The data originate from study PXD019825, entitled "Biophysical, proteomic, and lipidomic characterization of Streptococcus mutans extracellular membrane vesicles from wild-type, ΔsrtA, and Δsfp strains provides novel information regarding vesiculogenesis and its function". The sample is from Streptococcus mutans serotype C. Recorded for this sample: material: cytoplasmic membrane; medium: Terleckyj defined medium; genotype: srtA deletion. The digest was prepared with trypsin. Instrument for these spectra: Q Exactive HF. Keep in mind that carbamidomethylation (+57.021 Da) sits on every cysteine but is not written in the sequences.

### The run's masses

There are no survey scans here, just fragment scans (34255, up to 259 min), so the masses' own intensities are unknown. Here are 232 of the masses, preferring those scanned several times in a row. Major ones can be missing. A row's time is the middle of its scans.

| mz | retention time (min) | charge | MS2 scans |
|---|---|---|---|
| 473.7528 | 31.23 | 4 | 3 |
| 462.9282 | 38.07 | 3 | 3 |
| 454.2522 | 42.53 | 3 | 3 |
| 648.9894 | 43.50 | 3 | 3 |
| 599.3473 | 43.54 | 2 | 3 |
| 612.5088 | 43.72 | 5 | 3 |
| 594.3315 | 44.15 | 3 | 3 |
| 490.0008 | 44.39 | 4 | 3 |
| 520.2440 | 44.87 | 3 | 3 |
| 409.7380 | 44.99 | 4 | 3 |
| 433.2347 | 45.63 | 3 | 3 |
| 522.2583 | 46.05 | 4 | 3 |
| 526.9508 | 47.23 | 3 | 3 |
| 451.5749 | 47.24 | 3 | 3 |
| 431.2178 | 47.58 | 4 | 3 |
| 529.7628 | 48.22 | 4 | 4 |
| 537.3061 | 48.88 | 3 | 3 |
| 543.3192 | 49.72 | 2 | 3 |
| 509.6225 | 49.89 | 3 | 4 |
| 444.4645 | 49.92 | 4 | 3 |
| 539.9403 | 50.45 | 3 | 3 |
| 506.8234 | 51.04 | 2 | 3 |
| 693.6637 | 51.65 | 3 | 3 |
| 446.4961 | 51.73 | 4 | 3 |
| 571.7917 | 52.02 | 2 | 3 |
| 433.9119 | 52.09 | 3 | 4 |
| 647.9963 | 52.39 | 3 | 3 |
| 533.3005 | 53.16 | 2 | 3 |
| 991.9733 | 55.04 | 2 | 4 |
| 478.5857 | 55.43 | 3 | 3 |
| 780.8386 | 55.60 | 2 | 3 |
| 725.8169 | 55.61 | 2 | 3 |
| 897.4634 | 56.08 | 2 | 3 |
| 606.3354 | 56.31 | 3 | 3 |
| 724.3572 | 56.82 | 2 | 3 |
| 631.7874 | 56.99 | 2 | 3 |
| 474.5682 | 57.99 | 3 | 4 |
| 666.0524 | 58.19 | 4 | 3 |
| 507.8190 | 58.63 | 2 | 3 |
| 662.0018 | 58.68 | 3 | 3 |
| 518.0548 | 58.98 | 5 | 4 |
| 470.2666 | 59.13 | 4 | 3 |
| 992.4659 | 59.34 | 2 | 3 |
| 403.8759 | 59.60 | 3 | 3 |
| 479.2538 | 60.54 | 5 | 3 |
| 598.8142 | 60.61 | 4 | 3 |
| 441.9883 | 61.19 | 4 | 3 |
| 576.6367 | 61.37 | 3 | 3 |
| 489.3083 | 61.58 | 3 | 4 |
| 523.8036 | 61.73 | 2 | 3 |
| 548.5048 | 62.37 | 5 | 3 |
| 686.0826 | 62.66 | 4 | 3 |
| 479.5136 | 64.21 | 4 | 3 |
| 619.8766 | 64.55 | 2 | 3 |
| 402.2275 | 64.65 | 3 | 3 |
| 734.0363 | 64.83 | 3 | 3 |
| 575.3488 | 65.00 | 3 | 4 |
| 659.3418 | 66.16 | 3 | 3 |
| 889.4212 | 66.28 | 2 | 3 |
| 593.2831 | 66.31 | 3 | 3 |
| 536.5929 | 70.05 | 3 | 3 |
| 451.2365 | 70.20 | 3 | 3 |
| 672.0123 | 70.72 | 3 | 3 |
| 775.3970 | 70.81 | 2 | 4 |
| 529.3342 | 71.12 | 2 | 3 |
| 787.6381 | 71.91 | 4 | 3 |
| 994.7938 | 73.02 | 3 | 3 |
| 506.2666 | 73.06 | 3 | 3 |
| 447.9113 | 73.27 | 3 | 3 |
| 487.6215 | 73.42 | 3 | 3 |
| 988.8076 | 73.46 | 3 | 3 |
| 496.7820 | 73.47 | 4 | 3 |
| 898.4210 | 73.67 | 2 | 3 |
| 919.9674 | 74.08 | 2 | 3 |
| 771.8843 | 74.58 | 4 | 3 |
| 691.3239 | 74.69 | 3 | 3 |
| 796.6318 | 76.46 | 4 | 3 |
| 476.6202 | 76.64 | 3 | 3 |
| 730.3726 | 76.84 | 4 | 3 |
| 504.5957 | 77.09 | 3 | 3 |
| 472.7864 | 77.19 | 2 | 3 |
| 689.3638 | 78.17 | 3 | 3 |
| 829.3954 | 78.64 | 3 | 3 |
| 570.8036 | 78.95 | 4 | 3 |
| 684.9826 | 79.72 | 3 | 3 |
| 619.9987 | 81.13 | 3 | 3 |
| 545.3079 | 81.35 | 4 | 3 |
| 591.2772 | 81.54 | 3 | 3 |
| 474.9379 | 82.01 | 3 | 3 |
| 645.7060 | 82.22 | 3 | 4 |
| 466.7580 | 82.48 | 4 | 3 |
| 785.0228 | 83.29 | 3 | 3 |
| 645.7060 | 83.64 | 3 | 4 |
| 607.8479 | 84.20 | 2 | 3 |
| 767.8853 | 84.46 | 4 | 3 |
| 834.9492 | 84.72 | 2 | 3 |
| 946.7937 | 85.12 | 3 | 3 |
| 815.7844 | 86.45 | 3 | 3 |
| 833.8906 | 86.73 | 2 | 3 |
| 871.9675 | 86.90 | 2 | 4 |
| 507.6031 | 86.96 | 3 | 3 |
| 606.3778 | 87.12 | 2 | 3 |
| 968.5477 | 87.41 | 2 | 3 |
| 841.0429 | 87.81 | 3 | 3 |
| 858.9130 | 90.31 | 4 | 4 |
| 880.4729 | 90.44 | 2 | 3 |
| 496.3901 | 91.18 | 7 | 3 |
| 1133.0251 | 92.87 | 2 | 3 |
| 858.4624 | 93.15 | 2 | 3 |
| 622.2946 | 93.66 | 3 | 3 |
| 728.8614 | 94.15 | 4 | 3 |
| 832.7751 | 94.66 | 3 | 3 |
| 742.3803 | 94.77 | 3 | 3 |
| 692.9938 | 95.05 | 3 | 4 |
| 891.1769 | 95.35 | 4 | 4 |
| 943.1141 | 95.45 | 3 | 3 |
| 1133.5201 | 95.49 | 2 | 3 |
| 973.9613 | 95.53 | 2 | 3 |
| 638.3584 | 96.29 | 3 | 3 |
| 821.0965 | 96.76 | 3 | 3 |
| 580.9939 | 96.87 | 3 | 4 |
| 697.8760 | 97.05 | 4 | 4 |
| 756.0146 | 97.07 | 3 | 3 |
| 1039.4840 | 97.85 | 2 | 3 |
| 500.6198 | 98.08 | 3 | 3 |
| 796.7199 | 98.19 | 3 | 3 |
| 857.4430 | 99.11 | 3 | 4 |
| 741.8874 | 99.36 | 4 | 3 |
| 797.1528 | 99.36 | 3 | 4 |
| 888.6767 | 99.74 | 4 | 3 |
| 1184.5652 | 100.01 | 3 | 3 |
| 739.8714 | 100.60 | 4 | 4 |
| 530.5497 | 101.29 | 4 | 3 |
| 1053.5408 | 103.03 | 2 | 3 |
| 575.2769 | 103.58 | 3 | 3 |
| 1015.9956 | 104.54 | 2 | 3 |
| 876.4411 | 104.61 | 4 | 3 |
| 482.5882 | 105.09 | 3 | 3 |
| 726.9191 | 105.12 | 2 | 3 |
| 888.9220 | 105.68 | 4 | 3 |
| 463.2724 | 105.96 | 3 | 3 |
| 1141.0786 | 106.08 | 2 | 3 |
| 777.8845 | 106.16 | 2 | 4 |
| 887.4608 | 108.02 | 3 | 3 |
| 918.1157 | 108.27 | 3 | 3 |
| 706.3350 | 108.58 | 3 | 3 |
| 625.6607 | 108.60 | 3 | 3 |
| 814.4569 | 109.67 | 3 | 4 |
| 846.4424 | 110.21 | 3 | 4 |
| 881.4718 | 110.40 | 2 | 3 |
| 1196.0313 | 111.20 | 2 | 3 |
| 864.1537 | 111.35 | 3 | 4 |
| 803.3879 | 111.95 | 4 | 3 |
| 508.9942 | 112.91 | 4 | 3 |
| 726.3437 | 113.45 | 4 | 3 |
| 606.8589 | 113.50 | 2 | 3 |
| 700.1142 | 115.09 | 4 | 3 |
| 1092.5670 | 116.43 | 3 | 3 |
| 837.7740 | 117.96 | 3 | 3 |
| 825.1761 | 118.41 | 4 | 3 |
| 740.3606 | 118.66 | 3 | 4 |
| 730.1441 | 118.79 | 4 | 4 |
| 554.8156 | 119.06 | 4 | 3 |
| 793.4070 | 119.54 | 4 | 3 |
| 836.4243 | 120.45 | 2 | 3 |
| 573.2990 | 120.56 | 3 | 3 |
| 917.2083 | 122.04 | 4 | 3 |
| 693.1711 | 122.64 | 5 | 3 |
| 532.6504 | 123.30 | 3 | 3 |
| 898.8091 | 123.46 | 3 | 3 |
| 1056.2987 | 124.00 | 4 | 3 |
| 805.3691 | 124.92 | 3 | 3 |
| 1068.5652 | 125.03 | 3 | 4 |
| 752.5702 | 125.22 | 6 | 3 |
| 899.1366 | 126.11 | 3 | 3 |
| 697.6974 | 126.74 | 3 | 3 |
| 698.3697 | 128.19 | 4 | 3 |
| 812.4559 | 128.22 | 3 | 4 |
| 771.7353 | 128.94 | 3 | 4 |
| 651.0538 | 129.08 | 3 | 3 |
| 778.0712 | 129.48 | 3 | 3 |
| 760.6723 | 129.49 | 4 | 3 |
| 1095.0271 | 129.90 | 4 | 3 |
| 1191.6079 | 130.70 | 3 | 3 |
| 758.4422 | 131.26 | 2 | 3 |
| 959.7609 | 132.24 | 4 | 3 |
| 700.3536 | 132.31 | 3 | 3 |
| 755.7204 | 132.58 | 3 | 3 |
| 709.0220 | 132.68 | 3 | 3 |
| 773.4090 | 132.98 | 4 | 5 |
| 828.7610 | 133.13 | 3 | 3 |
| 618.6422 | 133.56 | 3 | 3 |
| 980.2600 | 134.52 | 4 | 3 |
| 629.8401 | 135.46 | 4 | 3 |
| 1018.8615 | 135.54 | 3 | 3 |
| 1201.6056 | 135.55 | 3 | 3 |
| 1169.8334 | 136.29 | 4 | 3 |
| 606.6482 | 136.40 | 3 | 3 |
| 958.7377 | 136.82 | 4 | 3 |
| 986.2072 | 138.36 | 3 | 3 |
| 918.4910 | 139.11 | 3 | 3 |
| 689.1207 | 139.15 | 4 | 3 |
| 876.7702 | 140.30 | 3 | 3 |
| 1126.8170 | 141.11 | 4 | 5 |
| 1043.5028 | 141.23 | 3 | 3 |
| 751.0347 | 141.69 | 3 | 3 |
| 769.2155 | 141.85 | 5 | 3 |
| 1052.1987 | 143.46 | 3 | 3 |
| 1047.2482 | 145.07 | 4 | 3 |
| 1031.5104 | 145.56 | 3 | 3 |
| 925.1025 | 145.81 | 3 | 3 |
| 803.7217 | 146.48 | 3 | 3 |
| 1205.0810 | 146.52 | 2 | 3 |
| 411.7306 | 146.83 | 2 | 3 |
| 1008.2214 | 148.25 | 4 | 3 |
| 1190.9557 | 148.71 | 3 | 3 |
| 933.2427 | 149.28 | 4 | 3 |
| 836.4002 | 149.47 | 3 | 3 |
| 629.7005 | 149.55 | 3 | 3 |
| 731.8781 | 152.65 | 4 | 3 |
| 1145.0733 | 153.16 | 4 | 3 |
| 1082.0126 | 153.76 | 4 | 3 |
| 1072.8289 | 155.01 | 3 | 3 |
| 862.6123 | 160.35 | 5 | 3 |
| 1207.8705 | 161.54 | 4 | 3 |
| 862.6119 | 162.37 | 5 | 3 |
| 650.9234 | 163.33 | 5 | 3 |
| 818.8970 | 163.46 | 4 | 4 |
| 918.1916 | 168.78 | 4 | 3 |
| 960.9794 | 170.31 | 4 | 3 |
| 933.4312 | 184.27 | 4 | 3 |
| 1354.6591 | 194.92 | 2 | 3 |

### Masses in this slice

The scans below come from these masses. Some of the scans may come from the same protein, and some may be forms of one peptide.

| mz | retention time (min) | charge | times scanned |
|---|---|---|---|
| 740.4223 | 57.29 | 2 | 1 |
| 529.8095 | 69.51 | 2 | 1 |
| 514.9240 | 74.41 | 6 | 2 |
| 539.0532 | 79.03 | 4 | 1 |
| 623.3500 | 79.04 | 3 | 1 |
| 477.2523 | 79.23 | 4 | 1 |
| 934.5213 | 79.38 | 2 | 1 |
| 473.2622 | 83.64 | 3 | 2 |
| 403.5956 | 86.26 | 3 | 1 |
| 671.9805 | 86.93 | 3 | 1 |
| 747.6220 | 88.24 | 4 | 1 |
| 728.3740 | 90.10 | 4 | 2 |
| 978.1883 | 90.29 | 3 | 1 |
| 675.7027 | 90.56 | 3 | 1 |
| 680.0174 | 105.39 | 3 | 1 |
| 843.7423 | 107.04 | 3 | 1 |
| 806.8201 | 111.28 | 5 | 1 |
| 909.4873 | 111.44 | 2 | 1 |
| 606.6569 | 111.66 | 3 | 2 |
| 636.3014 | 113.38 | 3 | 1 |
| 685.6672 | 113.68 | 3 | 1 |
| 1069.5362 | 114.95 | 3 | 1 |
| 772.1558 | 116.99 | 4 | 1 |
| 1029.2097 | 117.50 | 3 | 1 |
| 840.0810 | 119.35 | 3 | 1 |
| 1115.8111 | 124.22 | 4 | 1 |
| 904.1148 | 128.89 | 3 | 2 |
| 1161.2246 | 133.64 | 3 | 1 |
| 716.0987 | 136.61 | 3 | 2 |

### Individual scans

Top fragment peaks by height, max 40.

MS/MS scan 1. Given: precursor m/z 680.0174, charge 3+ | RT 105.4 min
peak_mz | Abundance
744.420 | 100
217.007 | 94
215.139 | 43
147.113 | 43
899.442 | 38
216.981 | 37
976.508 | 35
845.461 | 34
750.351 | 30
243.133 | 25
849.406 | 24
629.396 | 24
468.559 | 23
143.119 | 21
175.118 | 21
Peptide call: IEAGTFMVAAAMTN(deam)GNVLVK (confidence 0.90)
From: UDP-N-acetylglucosamine 1-carboxyvinyltransferase 1 (murA1, Q8DT57)
Fragment matches: 147.113 = y1; 215.139 = a2; 243.133 = b2; 629.396 = y6; 744.420 = y7; 750.351 = b7; 845.461 = y8; 849.406 = b8; 976.508 = y9

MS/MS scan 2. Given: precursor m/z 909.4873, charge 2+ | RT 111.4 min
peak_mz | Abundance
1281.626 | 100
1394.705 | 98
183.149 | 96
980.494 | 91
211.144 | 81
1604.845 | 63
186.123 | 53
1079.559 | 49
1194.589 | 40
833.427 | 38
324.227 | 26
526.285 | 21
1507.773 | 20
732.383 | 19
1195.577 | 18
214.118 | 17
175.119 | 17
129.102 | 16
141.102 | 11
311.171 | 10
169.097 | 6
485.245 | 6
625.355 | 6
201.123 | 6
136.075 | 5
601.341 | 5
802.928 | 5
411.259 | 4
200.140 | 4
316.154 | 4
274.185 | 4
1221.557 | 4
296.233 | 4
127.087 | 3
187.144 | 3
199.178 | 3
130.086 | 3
Peptide call: NVPILSDVFTMNNVVR (confidence 0.90)
From: UDP-N-acetylglucosamine 1-carboxyvinyltransferase 1 (murA1, Q8DT57)
Fragment matches: 175.119 = y1; 183.149 = int. PI-28; 186.123 = a2; 201.123 = int. LS; 211.144 = int. PI; 214.118 = b2; 274.185 = y2; 311.171 = b3; 324.227 = int. PIL; 411.259 = int. PILS; 526.285 = int. PILSD; 601.341 = y5; 625.355 = int. PILSDV; 732.383 = y6; 802.928 = y14^2; 833.427 = y7; 980.494 = y8; 1079.559 = y9; 1194.589 = y10; 1281.626 = y11; 1394.705 = y12; 1507.773 = y13; 1604.845 = y14

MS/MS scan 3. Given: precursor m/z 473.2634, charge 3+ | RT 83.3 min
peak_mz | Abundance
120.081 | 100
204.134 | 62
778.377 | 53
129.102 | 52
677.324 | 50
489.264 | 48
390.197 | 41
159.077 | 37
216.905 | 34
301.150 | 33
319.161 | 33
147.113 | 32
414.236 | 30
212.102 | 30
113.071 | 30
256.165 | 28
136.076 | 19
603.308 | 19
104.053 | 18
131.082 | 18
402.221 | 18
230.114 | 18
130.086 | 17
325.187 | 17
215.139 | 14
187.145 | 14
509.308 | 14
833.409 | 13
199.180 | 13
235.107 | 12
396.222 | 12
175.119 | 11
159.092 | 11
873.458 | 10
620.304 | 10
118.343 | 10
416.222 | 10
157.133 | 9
Peptide call: ASAALILTGMVADGK (confidence 0.99)
From: UDP-N-acetylglucosamine 1-carboxyvinyltransferase 1 (murA1, Q8DT57)
Fragment matches: 104.053 = imm. M; 129.102 = y1-18; 130.086 = y1-17; 131.082 = a2; 147.113 = y1; 159.077 = b2; 187.145 = int. LT-28; 204.134 = y2; 212.102 = b3-18; 215.139 = int. LT; 230.114 = b3; 256.165 = int. AAL; 301.150 = b4; 319.161 = y3; 390.197 = y4; 396.222 = b5-18; 414.236 = b5; 489.264 = y5; 509.308 = b6-18; 620.304 = y6; 677.324 = y7; 778.377 = y8; 873.458 = y9-18

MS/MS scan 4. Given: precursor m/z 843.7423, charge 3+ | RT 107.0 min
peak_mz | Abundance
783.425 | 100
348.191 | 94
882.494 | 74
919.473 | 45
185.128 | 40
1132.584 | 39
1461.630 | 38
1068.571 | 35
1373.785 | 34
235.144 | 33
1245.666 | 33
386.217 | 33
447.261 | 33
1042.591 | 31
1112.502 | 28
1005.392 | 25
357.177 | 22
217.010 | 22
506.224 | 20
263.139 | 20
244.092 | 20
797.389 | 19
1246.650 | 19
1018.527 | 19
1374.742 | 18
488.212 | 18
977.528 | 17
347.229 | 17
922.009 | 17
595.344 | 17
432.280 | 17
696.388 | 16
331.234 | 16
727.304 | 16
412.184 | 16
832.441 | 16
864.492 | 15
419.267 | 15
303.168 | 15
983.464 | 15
Peptide call: KAWPAQDWEYDAWVSTYTAIK (confidence 0.99)
From: NAD(P)-binding domain-containing protein (SMU_796, Q8DUU7)
Fragment matches: 331.234 = y3; 386.217 = b3; 412.184 = int. PAQD; 432.280 = y4; 595.344 = y5; 696.388 = y6; 727.304 = int. PAQDWE; 783.425 = y7; 797.389 = b7; 864.492 = y8-18; 882.494 = y8; 983.464 = b8; 1068.571 = y9; 1112.502 = b9; 1461.630 = b12
Apparently also in the isolation window: ALYVLQDAGLIKLNVSGDELATVK [z=3] - 185.128 = b2; 347.229 = y3; 348.191 = b3; 447.261 = b4; 832.441 = y8; 919.473 = y9; 1132.584 = y11; 1245.666 = y12

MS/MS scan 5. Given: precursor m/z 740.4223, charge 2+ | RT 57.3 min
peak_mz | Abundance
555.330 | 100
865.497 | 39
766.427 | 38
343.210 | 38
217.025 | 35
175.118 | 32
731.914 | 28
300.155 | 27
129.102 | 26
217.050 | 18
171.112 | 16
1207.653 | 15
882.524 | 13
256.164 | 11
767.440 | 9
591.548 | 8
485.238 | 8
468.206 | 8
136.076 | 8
Peptide call: AAIDNIVNLGRPAR (confidence 0.90)
From: Bifunctional protein PyrR (pyrR, Q8DUP7)
Fragment matches: 171.112 = int. LG; 175.118 = y1; 256.164 = b3; 300.155 = int. AID; 343.210 = y3; 468.206 = b5-17; 485.238 = b5; 555.330 = y10^2; 731.914 = precursor-17^2; 766.427 = y7-17; 865.497 = y8-17; 882.524 = y8; 1207.653 = y11-17

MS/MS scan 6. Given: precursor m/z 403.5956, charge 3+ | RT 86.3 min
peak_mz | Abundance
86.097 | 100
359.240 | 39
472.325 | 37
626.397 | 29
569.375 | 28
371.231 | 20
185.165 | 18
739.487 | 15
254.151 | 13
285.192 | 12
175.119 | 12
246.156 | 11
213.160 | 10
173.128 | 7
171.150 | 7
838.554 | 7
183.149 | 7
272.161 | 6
Peptide call: ASIVVLGPILAR (confidence 0.99)
From: UDP-N-acetylglucosamine 1-carboxyvinyltransferase 1 (murA1, Q8DT57)
Fragment matches: 86.097 = imm. L/I; 175.119 = y1; 185.165 = int. IV-28; 213.160 = int. IV; 246.156 = y2; 254.151 = b3-18; 272.161 = b3; 285.192 = y5^2; 359.240 = y3; 371.231 = b4; 472.325 = y4; 569.375 = y5; 626.397 = y6; 739.487 = y7; 838.554 = y8

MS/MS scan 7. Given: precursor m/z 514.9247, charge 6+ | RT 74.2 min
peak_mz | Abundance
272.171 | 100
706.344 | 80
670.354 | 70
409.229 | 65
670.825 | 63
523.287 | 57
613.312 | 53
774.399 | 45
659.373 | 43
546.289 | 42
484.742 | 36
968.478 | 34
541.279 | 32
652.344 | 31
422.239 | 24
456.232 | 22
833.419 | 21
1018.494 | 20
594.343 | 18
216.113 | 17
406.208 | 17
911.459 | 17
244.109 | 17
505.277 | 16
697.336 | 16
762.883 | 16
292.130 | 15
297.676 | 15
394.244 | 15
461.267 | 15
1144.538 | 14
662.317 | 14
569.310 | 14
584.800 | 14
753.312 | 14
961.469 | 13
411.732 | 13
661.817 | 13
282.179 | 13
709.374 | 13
Peptide call: no confident match

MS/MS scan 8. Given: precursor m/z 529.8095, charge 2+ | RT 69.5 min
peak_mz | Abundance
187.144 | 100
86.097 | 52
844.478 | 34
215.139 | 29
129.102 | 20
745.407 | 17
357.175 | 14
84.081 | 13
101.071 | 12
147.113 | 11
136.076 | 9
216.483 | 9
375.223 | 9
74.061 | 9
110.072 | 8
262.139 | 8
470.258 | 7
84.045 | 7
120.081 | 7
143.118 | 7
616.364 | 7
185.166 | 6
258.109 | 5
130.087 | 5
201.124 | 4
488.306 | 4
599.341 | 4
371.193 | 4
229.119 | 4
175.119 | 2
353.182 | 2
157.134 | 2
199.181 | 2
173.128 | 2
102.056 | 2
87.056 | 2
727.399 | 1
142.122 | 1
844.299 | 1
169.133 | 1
Peptide call: TLVEQILDK (confidence 0.99)
From: Cys-tRNA(Pro)/Cys-tRNA(Cys) deacylase (IGS65_004535, A0AAX1K4T4)
Fragment matches: 74.061 = a1; 84.045 = imm. E-18; 84.081 = imm. K-17; 86.097 = imm. L/I; 101.071 = imm. Q; 102.056 = imm. E; 129.102 = y1-18; 130.087 = y1-17; 147.113 = y1; 187.144 = a2; 201.124 = int. VE-28; 215.139 = b2; 229.119 = int. VE; 258.109 = int. EQ; 262.139 = y2; 353.182 = int. EQI-18; 357.175 = int. VEQ; 371.193 = int. EQI; 375.223 = y3; 470.258 = int. LVEQ; 488.306 = y4; 599.341 = y5-17; 616.364 = y5; 727.399 = y6-18; 745.407 = y6; 844.478 = y7

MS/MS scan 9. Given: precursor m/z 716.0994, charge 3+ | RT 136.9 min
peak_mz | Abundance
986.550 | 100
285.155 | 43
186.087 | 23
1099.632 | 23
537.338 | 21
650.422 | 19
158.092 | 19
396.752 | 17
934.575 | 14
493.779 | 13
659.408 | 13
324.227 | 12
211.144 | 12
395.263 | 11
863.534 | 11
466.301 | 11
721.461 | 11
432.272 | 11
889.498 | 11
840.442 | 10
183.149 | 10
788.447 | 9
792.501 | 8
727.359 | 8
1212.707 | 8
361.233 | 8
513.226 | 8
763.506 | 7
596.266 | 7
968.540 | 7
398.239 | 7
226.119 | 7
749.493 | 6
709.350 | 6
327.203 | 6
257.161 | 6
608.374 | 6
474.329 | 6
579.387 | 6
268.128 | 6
Peptide call: NAVLPLLAAAILPTEGQTLLK (confidence 0.99)
From: UDP-N-acetylglucosamine 1-carboxyvinyltransferase 1 (murA1, Q8DT57)
Fragment matches: 158.092 = a2; 183.149 = int. LP-28; 186.087 = b2; 211.144 = int. LP; 257.161 = a3; 268.128 = b3-17; 285.155 = b3; 324.227 = int. LPL; 327.203 = int. LAAA; 395.263 = int. PLLA; 398.239 = b4; 466.301 = int. PLLAA; 474.329 = y4; 493.779 = y9^2; 513.226 = int. PTEGQ; 537.338 = int. PLLAAA; 608.374 = b6; 659.408 = y6; 721.461 = b7; 788.447 = y7; 792.501 = b8; 863.534 = b9; 889.498 = y8; 934.575 = b10; 968.540 = y9-18; 986.550 = y9; 1099.632 = y10; 1212.707 = y11

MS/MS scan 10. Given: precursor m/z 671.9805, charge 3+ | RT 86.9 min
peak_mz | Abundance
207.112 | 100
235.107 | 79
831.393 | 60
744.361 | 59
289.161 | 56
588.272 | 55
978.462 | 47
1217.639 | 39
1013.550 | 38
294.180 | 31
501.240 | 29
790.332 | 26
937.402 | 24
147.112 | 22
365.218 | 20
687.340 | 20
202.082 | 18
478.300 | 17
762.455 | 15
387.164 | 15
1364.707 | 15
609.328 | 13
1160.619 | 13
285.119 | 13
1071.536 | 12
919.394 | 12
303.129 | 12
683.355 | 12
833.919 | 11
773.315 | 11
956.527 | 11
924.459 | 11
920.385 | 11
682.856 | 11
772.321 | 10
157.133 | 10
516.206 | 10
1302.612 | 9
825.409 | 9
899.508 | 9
Peptide call: QQFEEAGFVFSGVSPDNR (confidence 0.99)
From: CTP synthase (pyrG, Q8DWG1)
Fragment matches: 289.161 = y2; 387.164 = b3-17; 501.240 = y4; 516.206 = b4-17; 588.272 = y5; 687.340 = y6; 744.361 = y7; 772.321 = b7-18; 773.315 = b7-17; 790.332 = b7; 831.393 = y8; 919.394 = b8-18; 937.402 = b8; 978.462 = y9
Apparently also in the isolation window: YAISNTFGFGGHNAVLAFK [z=3] - 147.112 = y1; 235.107 = b2; 294.180 = y2; 365.218 = y3; 478.300 = y4; 899.508 = y8; 956.527 = y9; 1013.550 = y10; 1160.619 = y11; 1217.639 = y12; 1364.707 = y13

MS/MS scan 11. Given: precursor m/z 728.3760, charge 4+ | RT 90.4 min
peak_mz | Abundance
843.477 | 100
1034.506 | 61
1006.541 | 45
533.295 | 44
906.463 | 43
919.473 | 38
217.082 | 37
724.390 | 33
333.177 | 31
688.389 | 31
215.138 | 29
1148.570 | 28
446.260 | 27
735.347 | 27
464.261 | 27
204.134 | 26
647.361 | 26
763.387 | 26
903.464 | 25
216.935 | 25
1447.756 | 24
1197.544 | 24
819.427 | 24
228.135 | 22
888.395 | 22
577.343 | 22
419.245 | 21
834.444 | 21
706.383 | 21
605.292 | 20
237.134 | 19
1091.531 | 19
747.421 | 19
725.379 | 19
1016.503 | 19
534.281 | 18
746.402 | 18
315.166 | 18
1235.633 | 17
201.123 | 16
Peptide call: HVLNLEGANSAELDPDTKYPVIDIMR (confidence 0.90)
From: CTP synthase (pyrG, Q8DWG1)
Fragment matches: 217.082 = int. DT; 228.135 = int. LN; 237.134 = b2; 419.245 = y3; 446.260 = b4-18; 464.261 = b4; 534.281 = y4; 577.343 = b5; 605.292 = int. PDTKY; 647.361 = y5; 688.389 = b6-18; 706.383 = b6; 724.390 = y12^2; 834.444 = b8; 843.477 = y7; 1006.541 = y8; 1034.506 = b19^2; 1447.756 = y12
Apparently also in the isolation window: ADKFSWISTGGGASMELLEGK [z=3] - 204.134 = y2; 315.166 = b3; 333.177 = y3; 735.347 = b6; 819.427 = y7; 906.463 = y8; 1148.570 = y12

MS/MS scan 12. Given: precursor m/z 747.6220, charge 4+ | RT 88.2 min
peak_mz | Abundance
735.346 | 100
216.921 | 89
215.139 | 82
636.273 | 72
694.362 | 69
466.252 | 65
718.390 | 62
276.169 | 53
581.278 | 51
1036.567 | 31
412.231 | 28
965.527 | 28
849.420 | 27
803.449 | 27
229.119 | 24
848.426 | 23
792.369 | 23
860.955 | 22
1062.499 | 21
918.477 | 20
Peptide call: TIADYTTASNNNDGISQALAHFGVIHQK isolated at M+1 (confidence 0.65); TIADYTTASNNN(deam)DGISQALAHFGVIHQK (confidence 0.15); anything else (confidence 0.20)
From: Cof-type HAD-IIB family hydrolase (IGS65_009300, A0AAX1K2T0)
Fragment matches for the first candidate: 215.139 = b2; 412.231 = y3; 718.390 = y13^2; 803.449 = y15^2; 860.955 = y16^2; 965.527 = y8; 1036.567 = y9

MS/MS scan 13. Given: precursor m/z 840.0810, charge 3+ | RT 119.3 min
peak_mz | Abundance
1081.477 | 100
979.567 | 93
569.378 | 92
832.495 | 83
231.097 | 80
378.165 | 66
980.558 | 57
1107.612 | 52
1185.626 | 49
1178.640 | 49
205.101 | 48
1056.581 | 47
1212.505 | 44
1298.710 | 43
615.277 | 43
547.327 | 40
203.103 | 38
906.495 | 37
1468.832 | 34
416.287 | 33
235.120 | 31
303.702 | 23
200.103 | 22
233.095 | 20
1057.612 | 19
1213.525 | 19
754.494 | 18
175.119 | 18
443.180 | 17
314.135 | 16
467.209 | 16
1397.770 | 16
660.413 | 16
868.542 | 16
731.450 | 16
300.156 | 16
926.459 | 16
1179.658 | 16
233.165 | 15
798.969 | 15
Peptide call: TMPHPGFPTDMQAQFTALMAVVK (confidence 0.99)
From: UDP-N-acetylglucosamine 1-carboxyvinyltransferase 1 (murA1, Q8DT57)
Fragment matches: 200.103 = int. QA; 205.101 = a2; 233.095 = b2; 235.120 = int. PH; 314.135 = int. PTD; 416.287 = y4; 467.209 = b4; 547.327 = y5; 615.277 = int. PGFPTD; 660.413 = y6; 731.450 = y7; 832.495 = y8; 979.567 = y9; 1081.477 = b10; 1107.612 = y10; 1212.505 = b11
Apparently also in the isolation window: TEFLYMDSQDFPTEDEQYEAYKAVLEGMNGKPVVVR [z=5] - 175.119 = y1; 231.097 = b2; 378.165 = b3; 569.378 = y5; 754.494 = y7; 868.542 = y8; 1468.832 = y14

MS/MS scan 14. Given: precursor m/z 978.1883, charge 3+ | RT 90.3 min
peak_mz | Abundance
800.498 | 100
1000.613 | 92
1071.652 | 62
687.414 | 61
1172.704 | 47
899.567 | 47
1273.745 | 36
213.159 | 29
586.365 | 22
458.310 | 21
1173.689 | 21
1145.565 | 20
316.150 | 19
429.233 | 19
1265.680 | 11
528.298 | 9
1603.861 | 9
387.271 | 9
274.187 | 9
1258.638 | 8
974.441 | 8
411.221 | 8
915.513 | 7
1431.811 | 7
Peptide call: unassigned

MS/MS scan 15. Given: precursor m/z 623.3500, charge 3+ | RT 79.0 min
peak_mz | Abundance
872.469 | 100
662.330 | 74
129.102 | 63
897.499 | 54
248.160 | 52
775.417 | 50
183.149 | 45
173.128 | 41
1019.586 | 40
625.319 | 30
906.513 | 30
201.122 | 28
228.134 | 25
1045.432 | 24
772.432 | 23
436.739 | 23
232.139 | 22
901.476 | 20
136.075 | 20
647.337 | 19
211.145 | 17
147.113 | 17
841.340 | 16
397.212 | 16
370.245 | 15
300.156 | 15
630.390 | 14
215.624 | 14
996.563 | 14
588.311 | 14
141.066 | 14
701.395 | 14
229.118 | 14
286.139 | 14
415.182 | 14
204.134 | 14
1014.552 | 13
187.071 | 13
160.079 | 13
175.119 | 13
Peptide call: LKQIEGLDVPLGELDTK (confidence 0.90)
From: Bifunctional protein PyrR (pyrR, Q8DUP7)
Fragment matches: 129.102 = y1-18; 147.113 = y1; 248.160 = y2; 286.139 = int. GLD; 300.156 = int. IEG; 370.245 = b3; 415.182 = int. EGLD; 436.739 = y8^2; 625.319 = int. PLGELD; 662.330 = y6; 775.417 = y7; 872.469 = y8; 897.499 = b8; 996.563 = b9

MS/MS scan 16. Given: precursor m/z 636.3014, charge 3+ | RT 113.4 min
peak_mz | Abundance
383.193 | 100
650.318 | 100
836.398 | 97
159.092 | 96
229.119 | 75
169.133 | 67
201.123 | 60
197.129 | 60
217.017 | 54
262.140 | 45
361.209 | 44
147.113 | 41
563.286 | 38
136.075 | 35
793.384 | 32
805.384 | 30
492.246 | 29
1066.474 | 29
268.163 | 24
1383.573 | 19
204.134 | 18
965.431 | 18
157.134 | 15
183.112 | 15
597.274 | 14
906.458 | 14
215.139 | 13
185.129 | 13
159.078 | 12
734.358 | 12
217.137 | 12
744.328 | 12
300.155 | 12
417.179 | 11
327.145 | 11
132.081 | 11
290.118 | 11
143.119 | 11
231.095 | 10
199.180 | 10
Peptide call: LDVPVADMTEWSAMVDK (confidence 0.99)
From: CTP synthase (pyrG, Q8DWG1)
Fragment matches: 147.113 = y1; 159.078 = int. SA; 159.092 = imm. W; 169.133 = int. VP-28; 197.129 = int. VP; 201.123 = a2; 229.119 = b2; 231.095 = int. TE; 262.140 = y2; 290.118 = int. SAM; 361.209 = y3; 383.193 = int. PVAD; 417.179 = int. TEW; 492.246 = y4; 563.286 = y5; 650.318 = y6; 836.398 = y7; 965.431 = y8; 1066.474 = y9; 1383.573 = y12

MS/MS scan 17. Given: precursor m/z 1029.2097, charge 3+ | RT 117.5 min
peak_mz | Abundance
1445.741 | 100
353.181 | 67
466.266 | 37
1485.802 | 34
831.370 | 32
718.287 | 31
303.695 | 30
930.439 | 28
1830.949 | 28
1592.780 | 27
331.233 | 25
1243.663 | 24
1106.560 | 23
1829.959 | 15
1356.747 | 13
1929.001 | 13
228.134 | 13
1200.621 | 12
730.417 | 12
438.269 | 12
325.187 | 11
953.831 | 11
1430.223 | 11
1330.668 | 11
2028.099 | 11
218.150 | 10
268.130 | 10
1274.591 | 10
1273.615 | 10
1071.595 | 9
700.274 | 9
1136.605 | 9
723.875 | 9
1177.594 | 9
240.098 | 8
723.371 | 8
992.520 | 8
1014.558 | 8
Peptide call: NIPTSSSEEIVVNMVEIDDKDNVLLLAK (confidence 0.90)
From: Bifunctional protein PyrR (pyrR, Q8DUP7)
Fragment matches: 218.150 = y2; 228.134 = b2; 325.187 = b3; 331.233 = y3; 1014.558 = y18^2; 1243.663 = y22^2; 1330.668 = y24^2; 1356.747 = y12; 1485.802 = y13; 1829.959 = y16; 1830.949 = y16 isotope; 1929.001 = y17; 2028.099 = y18

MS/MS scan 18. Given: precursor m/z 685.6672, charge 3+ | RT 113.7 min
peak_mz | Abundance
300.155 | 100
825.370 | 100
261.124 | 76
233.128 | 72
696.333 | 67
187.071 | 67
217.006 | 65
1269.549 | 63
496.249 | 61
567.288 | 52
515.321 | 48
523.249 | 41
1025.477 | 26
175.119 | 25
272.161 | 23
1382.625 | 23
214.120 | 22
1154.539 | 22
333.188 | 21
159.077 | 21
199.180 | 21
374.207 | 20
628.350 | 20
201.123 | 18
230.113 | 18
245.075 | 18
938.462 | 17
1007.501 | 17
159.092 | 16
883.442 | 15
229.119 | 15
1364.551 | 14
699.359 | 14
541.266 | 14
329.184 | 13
Peptide call: GEIIPYIDESIEEAYASR (confidence 0.99)
From: NAD(P)-binding domain-containing protein (SMU_796, Q8DUU7)
Fragment matches: 159.077 = a2; 175.119 = y1; 187.071 = b2; 201.123 = int. SI; 229.119 = int. ID; 233.128 = int. PY-28; 245.075 = int. DE; 261.124 = int. PY; 272.161 = a3; 300.155 = b3; 333.188 = y3; 374.207 = int. IPY; 496.249 = y4; 567.288 = y5; 696.333 = y6; 825.370 = y7; 883.442 = b8-18; 938.462 = y8; 1025.477 = y9; 1154.539 = y10; 1269.549 = y11; 1382.625 = y12

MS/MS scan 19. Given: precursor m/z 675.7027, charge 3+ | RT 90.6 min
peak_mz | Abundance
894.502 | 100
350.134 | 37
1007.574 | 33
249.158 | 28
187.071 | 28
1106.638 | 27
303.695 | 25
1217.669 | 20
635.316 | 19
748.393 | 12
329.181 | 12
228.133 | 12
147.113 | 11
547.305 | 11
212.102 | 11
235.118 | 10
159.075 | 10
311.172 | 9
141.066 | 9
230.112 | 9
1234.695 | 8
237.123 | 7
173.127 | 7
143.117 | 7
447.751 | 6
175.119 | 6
Peptide call: GEYLGATVQVIPHITDALK (confidence 0.90)
From: CTP synthase (pyrG, Q8DWG1)
Fragment matches: 147.113 = y1; 159.075 = a2; 187.071 = b2; 212.102 = int. GAT-18; 228.133 = int. VQ; 230.112 = int. GAT; 235.118 = int. PH; 311.172 = int. TVQ-18; 329.181 = int. TVQ; 350.134 = b3; 447.751 = y8^2; 547.305 = y5; 894.502 = y8; 1007.574 = y9; 1106.638 = y10; 1217.669 = y11-17; 1234.695 = y11

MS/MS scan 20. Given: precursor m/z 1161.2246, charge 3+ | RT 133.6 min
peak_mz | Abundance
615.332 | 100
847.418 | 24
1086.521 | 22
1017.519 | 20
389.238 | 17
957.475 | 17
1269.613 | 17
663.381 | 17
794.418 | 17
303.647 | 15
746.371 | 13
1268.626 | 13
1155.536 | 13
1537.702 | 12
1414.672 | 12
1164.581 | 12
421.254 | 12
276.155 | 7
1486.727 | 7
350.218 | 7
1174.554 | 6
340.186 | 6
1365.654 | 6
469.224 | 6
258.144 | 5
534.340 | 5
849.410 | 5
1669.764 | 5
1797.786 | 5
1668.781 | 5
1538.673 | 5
Peptide call: no confident match
Some peaks fit a peptide that may have been co-isolated: VLHALEMYESLQASIEEGDSNFGITMPEIEK [z=3] - 276.155 = y2; 350.218 = b3; 389.238 = y3; 421.254 = b4; 534.340 = b5; 615.332 = y5; 663.381 = b6; 746.371 = y6; 794.418 = b7; 847.418 = y7; 1086.521 = b9

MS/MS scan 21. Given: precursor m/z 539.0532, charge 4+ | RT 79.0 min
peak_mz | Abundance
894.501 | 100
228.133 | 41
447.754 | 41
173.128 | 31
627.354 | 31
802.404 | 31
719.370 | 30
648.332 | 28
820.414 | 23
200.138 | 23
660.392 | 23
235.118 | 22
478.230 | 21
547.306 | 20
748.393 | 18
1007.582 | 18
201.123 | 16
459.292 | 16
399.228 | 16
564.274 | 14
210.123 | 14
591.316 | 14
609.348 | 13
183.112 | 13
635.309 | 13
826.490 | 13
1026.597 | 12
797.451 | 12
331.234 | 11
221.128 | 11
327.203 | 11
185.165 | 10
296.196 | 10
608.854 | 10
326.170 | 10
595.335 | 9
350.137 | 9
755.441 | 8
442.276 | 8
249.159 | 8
Compared with scan 19, this peptide measures about 128.10 Da heavier. Recurring here: that scan's y5, y8, y8^2 and y9. Moved by the same mass: scan 19's b3 to 478.230 (b4 here).
Peptide call: KGEYLGATVQVIPHITDALK (confidence 0.99)
From: CTP synthase (pyrG, Q8DWG1)
Fragment matches: 173.128 = int. TV-28; 183.112 = int. TV-18; 200.138 = int. VQ-28; 201.123 = int. TV; 228.133 = int. VQ; 235.118 = int. PH; 327.203 = int. VQV; 331.234 = y3; 399.228 = y7^2; 447.754 = y8^2; 478.230 = b4; 547.306 = y5; 564.274 = int. PHITD; 591.316 = b5; 608.854 = y11-18^2; 609.348 = y11-17^2; 635.309 = int. PHITDA; 648.332 = b6; 660.392 = y6; 719.370 = b7; 797.451 = y7; 802.404 = b8-18; 820.414 = b8; 894.501 = y8; 1007.582 = y9

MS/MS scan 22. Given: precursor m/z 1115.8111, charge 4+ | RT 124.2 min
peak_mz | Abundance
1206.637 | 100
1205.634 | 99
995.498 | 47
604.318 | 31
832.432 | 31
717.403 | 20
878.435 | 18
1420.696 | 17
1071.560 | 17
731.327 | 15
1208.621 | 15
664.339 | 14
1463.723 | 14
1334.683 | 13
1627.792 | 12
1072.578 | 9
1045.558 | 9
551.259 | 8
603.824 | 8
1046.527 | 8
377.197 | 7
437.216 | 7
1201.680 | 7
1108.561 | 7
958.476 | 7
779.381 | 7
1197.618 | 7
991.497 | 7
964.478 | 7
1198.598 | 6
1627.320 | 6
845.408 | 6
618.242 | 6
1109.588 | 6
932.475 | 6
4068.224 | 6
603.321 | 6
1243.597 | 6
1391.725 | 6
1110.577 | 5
Peptide call: none found

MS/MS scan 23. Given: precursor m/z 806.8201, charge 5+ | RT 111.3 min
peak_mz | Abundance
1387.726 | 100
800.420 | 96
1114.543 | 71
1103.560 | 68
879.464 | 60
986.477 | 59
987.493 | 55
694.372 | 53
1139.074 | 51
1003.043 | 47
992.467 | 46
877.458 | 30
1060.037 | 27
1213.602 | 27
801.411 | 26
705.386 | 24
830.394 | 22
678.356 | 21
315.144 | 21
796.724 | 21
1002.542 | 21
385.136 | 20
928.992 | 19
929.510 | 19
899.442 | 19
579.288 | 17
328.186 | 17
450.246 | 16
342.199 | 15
Peptide call: KVSDEQLWQVLDIAQASDFVNQKPGKLDAQVEAFGR (confidence 0.90)
From: ABC transporter ATP-binding protein (IGS65_002850, A0AAX1K4I5)
Fragment matches: 315.144 = int. WQ; 328.186 = int. VLD; 342.199 = int. LDI; 450.246 = y4; 579.288 = y5; 678.356 = y6; 694.372 = y13^2; 800.420 = b7; 877.458 = y8; 879.464 = y16^2; 928.992 = y17^2; 986.477 = b8; 992.467 = y9; 1002.542 = y18^2; 1003.043 = y18^2 isotope; 1060.037 = y19^2; 1103.560 = y20^2; 1114.543 = b9; 1139.074 = y21^2; 1213.602 = b10; 1387.726 = y13

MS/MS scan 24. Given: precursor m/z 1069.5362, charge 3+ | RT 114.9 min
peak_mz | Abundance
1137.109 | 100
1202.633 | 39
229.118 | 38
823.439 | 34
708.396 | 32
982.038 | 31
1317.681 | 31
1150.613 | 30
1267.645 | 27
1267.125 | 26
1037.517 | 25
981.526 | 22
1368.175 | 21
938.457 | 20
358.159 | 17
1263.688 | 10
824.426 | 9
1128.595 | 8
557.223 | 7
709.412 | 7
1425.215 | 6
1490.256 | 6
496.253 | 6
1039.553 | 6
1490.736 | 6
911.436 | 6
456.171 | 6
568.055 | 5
Peptide call: VEENTTEMPVDITNRDVILVDDVLYTGR (confidence 0.99)
From: Bifunctional protein PyrR (pyrR, Q8DUP7)
Fragment matches: 229.118 = b2; 358.159 = b3; 496.253 = y4; 708.396 = y6; 823.439 = y7; 938.457 = y8; 981.526 = y17^2; 1037.517 = y9; 1128.595 = y20-17^2; 1137.109 = y20^2; 1150.613 = y10; 1202.633 = y21^2; 1263.688 = y11; 1317.681 = y23^2; 1368.175 = y24^2; 1425.215 = y25^2

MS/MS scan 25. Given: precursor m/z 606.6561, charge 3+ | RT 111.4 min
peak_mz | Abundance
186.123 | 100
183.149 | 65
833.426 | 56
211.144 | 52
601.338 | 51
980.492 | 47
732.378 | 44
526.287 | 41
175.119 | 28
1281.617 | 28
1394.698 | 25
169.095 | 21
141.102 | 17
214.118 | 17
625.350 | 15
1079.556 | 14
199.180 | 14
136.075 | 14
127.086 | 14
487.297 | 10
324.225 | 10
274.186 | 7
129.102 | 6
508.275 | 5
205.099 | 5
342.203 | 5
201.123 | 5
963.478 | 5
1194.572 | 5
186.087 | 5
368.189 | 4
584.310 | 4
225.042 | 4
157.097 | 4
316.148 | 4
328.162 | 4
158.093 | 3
Same neutral mass as scan 2, at another charge and at about the same time. Recurring here: scan 2's y2, y5, y6, y7, y8, y9, y11 and y12.
Peptide call: NVPILSDVFTMNNVVR (confidence 0.99)
From: UDP-N-acetylglucosamine 1-carboxyvinyltransferase 1 (murA1, Q8DT57)
Fragment matches: 158.093 = y1-17; 175.119 = y1; 183.149 = int. PI-28; 186.123 = a2; 201.123 = int. LS; 211.144 = int. PI; 214.118 = b2; 274.186 = y2; 316.148 = int. LSD; 324.225 = int. PIL; 328.162 = int. NNV; 487.297 = y4; 526.287 = int. PILSD; 584.310 = y5-17; 601.338 = y5; 625.350 = int. PILSDV; 732.378 = y6; 833.426 = y7; 980.492 = y8; 1079.556 = y9; 1281.617 = y11; 1394.698 = y12

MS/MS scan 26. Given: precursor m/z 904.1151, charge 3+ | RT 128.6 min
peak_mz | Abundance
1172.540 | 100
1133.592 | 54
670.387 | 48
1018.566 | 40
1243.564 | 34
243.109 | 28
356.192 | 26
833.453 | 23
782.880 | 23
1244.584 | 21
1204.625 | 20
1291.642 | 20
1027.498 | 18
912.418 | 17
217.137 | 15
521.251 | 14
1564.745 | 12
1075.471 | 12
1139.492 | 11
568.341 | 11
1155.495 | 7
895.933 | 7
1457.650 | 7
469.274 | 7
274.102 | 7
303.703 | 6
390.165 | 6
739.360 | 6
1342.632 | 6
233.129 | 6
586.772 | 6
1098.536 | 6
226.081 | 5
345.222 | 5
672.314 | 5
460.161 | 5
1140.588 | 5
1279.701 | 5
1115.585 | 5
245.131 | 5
Peptide call: NQILVDATGDILDVAPYEYVSQMR (confidence 0.99)
From: UDP-N-acetylglucosamine 1-carboxyvinyltransferase 1 (murA1, Q8DT57)
Fragment matches: 226.081 = b2-17; 243.109 = b2; 274.102 = int. TGD; 356.192 = b3; 390.165 = int. PYE; 469.274 = b4; 521.251 = y4; 568.341 = b5; 586.772 = y9^2; 912.418 = y7; 1027.498 = b10; 1075.471 = y8; 1140.588 = b11; 1155.495 = y9-17; 1172.540 = y9; 1243.564 = y10; 1342.632 = y11; 1457.650 = y12

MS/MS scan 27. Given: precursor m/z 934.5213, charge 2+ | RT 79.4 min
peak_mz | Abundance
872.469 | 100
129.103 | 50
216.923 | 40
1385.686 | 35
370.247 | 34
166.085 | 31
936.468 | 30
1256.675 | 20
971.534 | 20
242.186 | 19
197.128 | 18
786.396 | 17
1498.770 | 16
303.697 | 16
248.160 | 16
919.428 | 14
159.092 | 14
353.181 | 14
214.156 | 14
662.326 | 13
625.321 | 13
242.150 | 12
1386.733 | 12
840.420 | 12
The same neutral mass as scan 15, at another charge and at about the same time. The peaks in common include that scan's b3, y2, y6 and y8.
Peptide call: LKQIEGLDVPLGELDTK (confidence 0.90)
From: Bifunctional protein PyrR (pyrR, Q8DUP7)
Fragment matches: 129.103 = y1-18; 242.186 = b2; 248.160 = y2; 370.247 = b3; 625.321 = int. PLGELD; 662.326 = y6; 872.469 = y8; 971.534 = y9; 1256.675 = y12

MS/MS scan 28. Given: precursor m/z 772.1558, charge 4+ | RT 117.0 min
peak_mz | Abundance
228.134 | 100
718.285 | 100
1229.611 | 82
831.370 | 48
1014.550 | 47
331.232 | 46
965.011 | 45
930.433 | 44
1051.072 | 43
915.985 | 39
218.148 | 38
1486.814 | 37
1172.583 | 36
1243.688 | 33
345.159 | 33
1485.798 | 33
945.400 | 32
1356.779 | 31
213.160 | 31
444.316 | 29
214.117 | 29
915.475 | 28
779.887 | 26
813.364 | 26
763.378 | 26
Same neutral mass as scan 17, in a different charge state. Shared peaks include that scan's b2, y2, y3, y13 and y18^2.
Peptide call: NIPTSSSEEIVVNMVEIDDKDNVLLLAK (confidence 0.90)
From: Bifunctional protein PyrR (pyrR, Q8DUP7)
Fragment matches: 213.160 = int. IV; 214.117 = int. VN; 218.148 = y2; 228.134 = b2; 331.232 = y3; 345.159 = int. VNM; 444.316 = y4; 915.475 = y16^2; 945.400 = b9; 965.011 = y17^2; 1014.550 = y18^2; 1243.688 = y11; 1356.779 = y12; 1485.798 = y13; 1486.814 = y13 isotope

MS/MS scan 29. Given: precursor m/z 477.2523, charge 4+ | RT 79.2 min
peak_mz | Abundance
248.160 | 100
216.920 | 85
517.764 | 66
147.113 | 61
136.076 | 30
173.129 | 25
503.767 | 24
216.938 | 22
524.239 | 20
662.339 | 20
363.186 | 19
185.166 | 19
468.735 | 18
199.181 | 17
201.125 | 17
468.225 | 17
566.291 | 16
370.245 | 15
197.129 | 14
Relative to scan 15, the neutral mass is about 37.95 Da heavier. The peaks in common include scan 15's b3, y1, y2 and y6.
Peptide call: LKQIEGLDVPLGELDTK with a calcium ion in place of two protons (+37.947 Da); the site is not settled (confidence 0.90)
From: Bifunctional protein PyrR (pyrR, Q8DUP7)
Fragment matches: 147.113 = y1; 197.129 = int. VP; 248.160 = y2; 363.186 = y3; 370.245 = b3; 468.225 = b8^2; 517.764 = b9^2; 566.291 = b10^2; 662.339 = y6

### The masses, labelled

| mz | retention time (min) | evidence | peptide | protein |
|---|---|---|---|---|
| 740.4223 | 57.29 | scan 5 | AAIDNIVNLGRPAR | pyrR |
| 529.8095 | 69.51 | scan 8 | TLVEQILDK | Cys-tRNA(Pro)/Cys-tRNA(Cys) deacylase (A0AAX1K4T4) |
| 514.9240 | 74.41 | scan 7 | unassigned | - |
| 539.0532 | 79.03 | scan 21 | KGEYLGATVQVIPHITDALK | pyrG |
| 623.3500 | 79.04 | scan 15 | LKQIEGLDVPLGELDTK | pyrR |
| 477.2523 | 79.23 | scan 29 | LKQIEGLDVPLGELDTK and a calcium ion in place of two protons (+37.947 Da), position not fixed by the fragments | pyrR |
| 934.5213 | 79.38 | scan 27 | LKQIEGLDVPLGELDTK | pyrR |
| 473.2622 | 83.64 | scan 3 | ASAALILTGMVADGK | murA1 |
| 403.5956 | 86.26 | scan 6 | ASIVVLGPILAR | murA1 |
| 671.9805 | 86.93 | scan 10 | QQFEEAGFVFSGVSPDNR | pyrG |
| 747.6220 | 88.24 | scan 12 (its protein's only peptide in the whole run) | TIADYTTASNNNDGISQALAHFGVIHQK isolated at M+1 (uncertain) | Cof-type HAD-IIB family hydrolase (A0AAX1K2T0) (rests on one peptide) |
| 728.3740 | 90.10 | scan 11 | HVLNLEGANSAELDPDTKYPVIDIMR | pyrG |
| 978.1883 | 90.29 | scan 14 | unassigned | - |
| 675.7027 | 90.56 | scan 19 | GEYLGATVQVIPHITDALK | pyrG |
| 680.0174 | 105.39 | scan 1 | IEAGTFMVAAAMTN(deam)GNVLVK | murA1 |
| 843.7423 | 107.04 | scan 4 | KAWPAQDWEYDAWVSTYTAIK | NAD(P)-binding domain-containing protein (Q8DUU7) |
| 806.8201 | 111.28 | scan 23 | KVSDEQLWQVLDIAQASDFVNQKPGKLDAQVEAFGR | ABC transporter ATP-binding protein (A0AAX1K4I5) |
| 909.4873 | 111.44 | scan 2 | NVPILSDVFTMNNVVR | murA1 |
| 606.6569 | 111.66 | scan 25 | NVPILSDVFTMNNVVR | murA1 |
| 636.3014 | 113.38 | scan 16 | LDVPVADMTEWSAMVDK | pyrG |
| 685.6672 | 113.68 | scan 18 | GEIIPYIDESIEEAYASR | NAD(P)-binding domain-containing protein (Q8DUU7) |
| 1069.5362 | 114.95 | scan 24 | VEENTTEMPVDITNRDVILVDDVLYTGR | pyrR |
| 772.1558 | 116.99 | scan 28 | NIPTSSSEEIVVNMVEIDDKDNVLLLAK | pyrR |
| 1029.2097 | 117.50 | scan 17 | NIPTSSSEEIVVNMVEIDDKDNVLLLAK | pyrR |
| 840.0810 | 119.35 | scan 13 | TMPHPGFPTDMQAQFTALMAVVK | murA1 |
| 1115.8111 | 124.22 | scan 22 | unassigned | - |
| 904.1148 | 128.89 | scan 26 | NQILVDATGDILDVAPYEYVSQMR | murA1 |
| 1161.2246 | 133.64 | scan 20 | unassigned | - |
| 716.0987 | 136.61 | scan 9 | NAVLPLLAAAILPTEGQTLLK | murA1 |

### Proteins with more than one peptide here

- Scans 1, 2, 3, 6, 9, 13, 25 and 26: 7 peptides of UDP-N-acetylglucosamine 1-carboxyvinyltransferase 1 (murA1, Q8DT57). These scans cover residues 24-60, 73-108, 237-256, 300-322 and 376-390 of its 423 residues.
- Scans 4 and 18: 2 peptides of NAD(P)-binding domain-containing protein (SMU_796, Q8DUU7). These scans cover residues 209-247 of its 277 residues.
- Scans 5, 15, 17, 24, 27, 28 and 29: 4 peptides of Bifunctional protein PyrR (pyrR, Q8DUP7). These scans cover residues 53-69, 77-104, 108-121 and 145-172 of its 176 residues.
- Scans 10, 11, 16, 19 and 21: 5 peptides of CTP synthase (pyrG, Q8DWG1). These scans cover residues 104-123, 267-283, 394-419 and 472-489 of its 536 residues.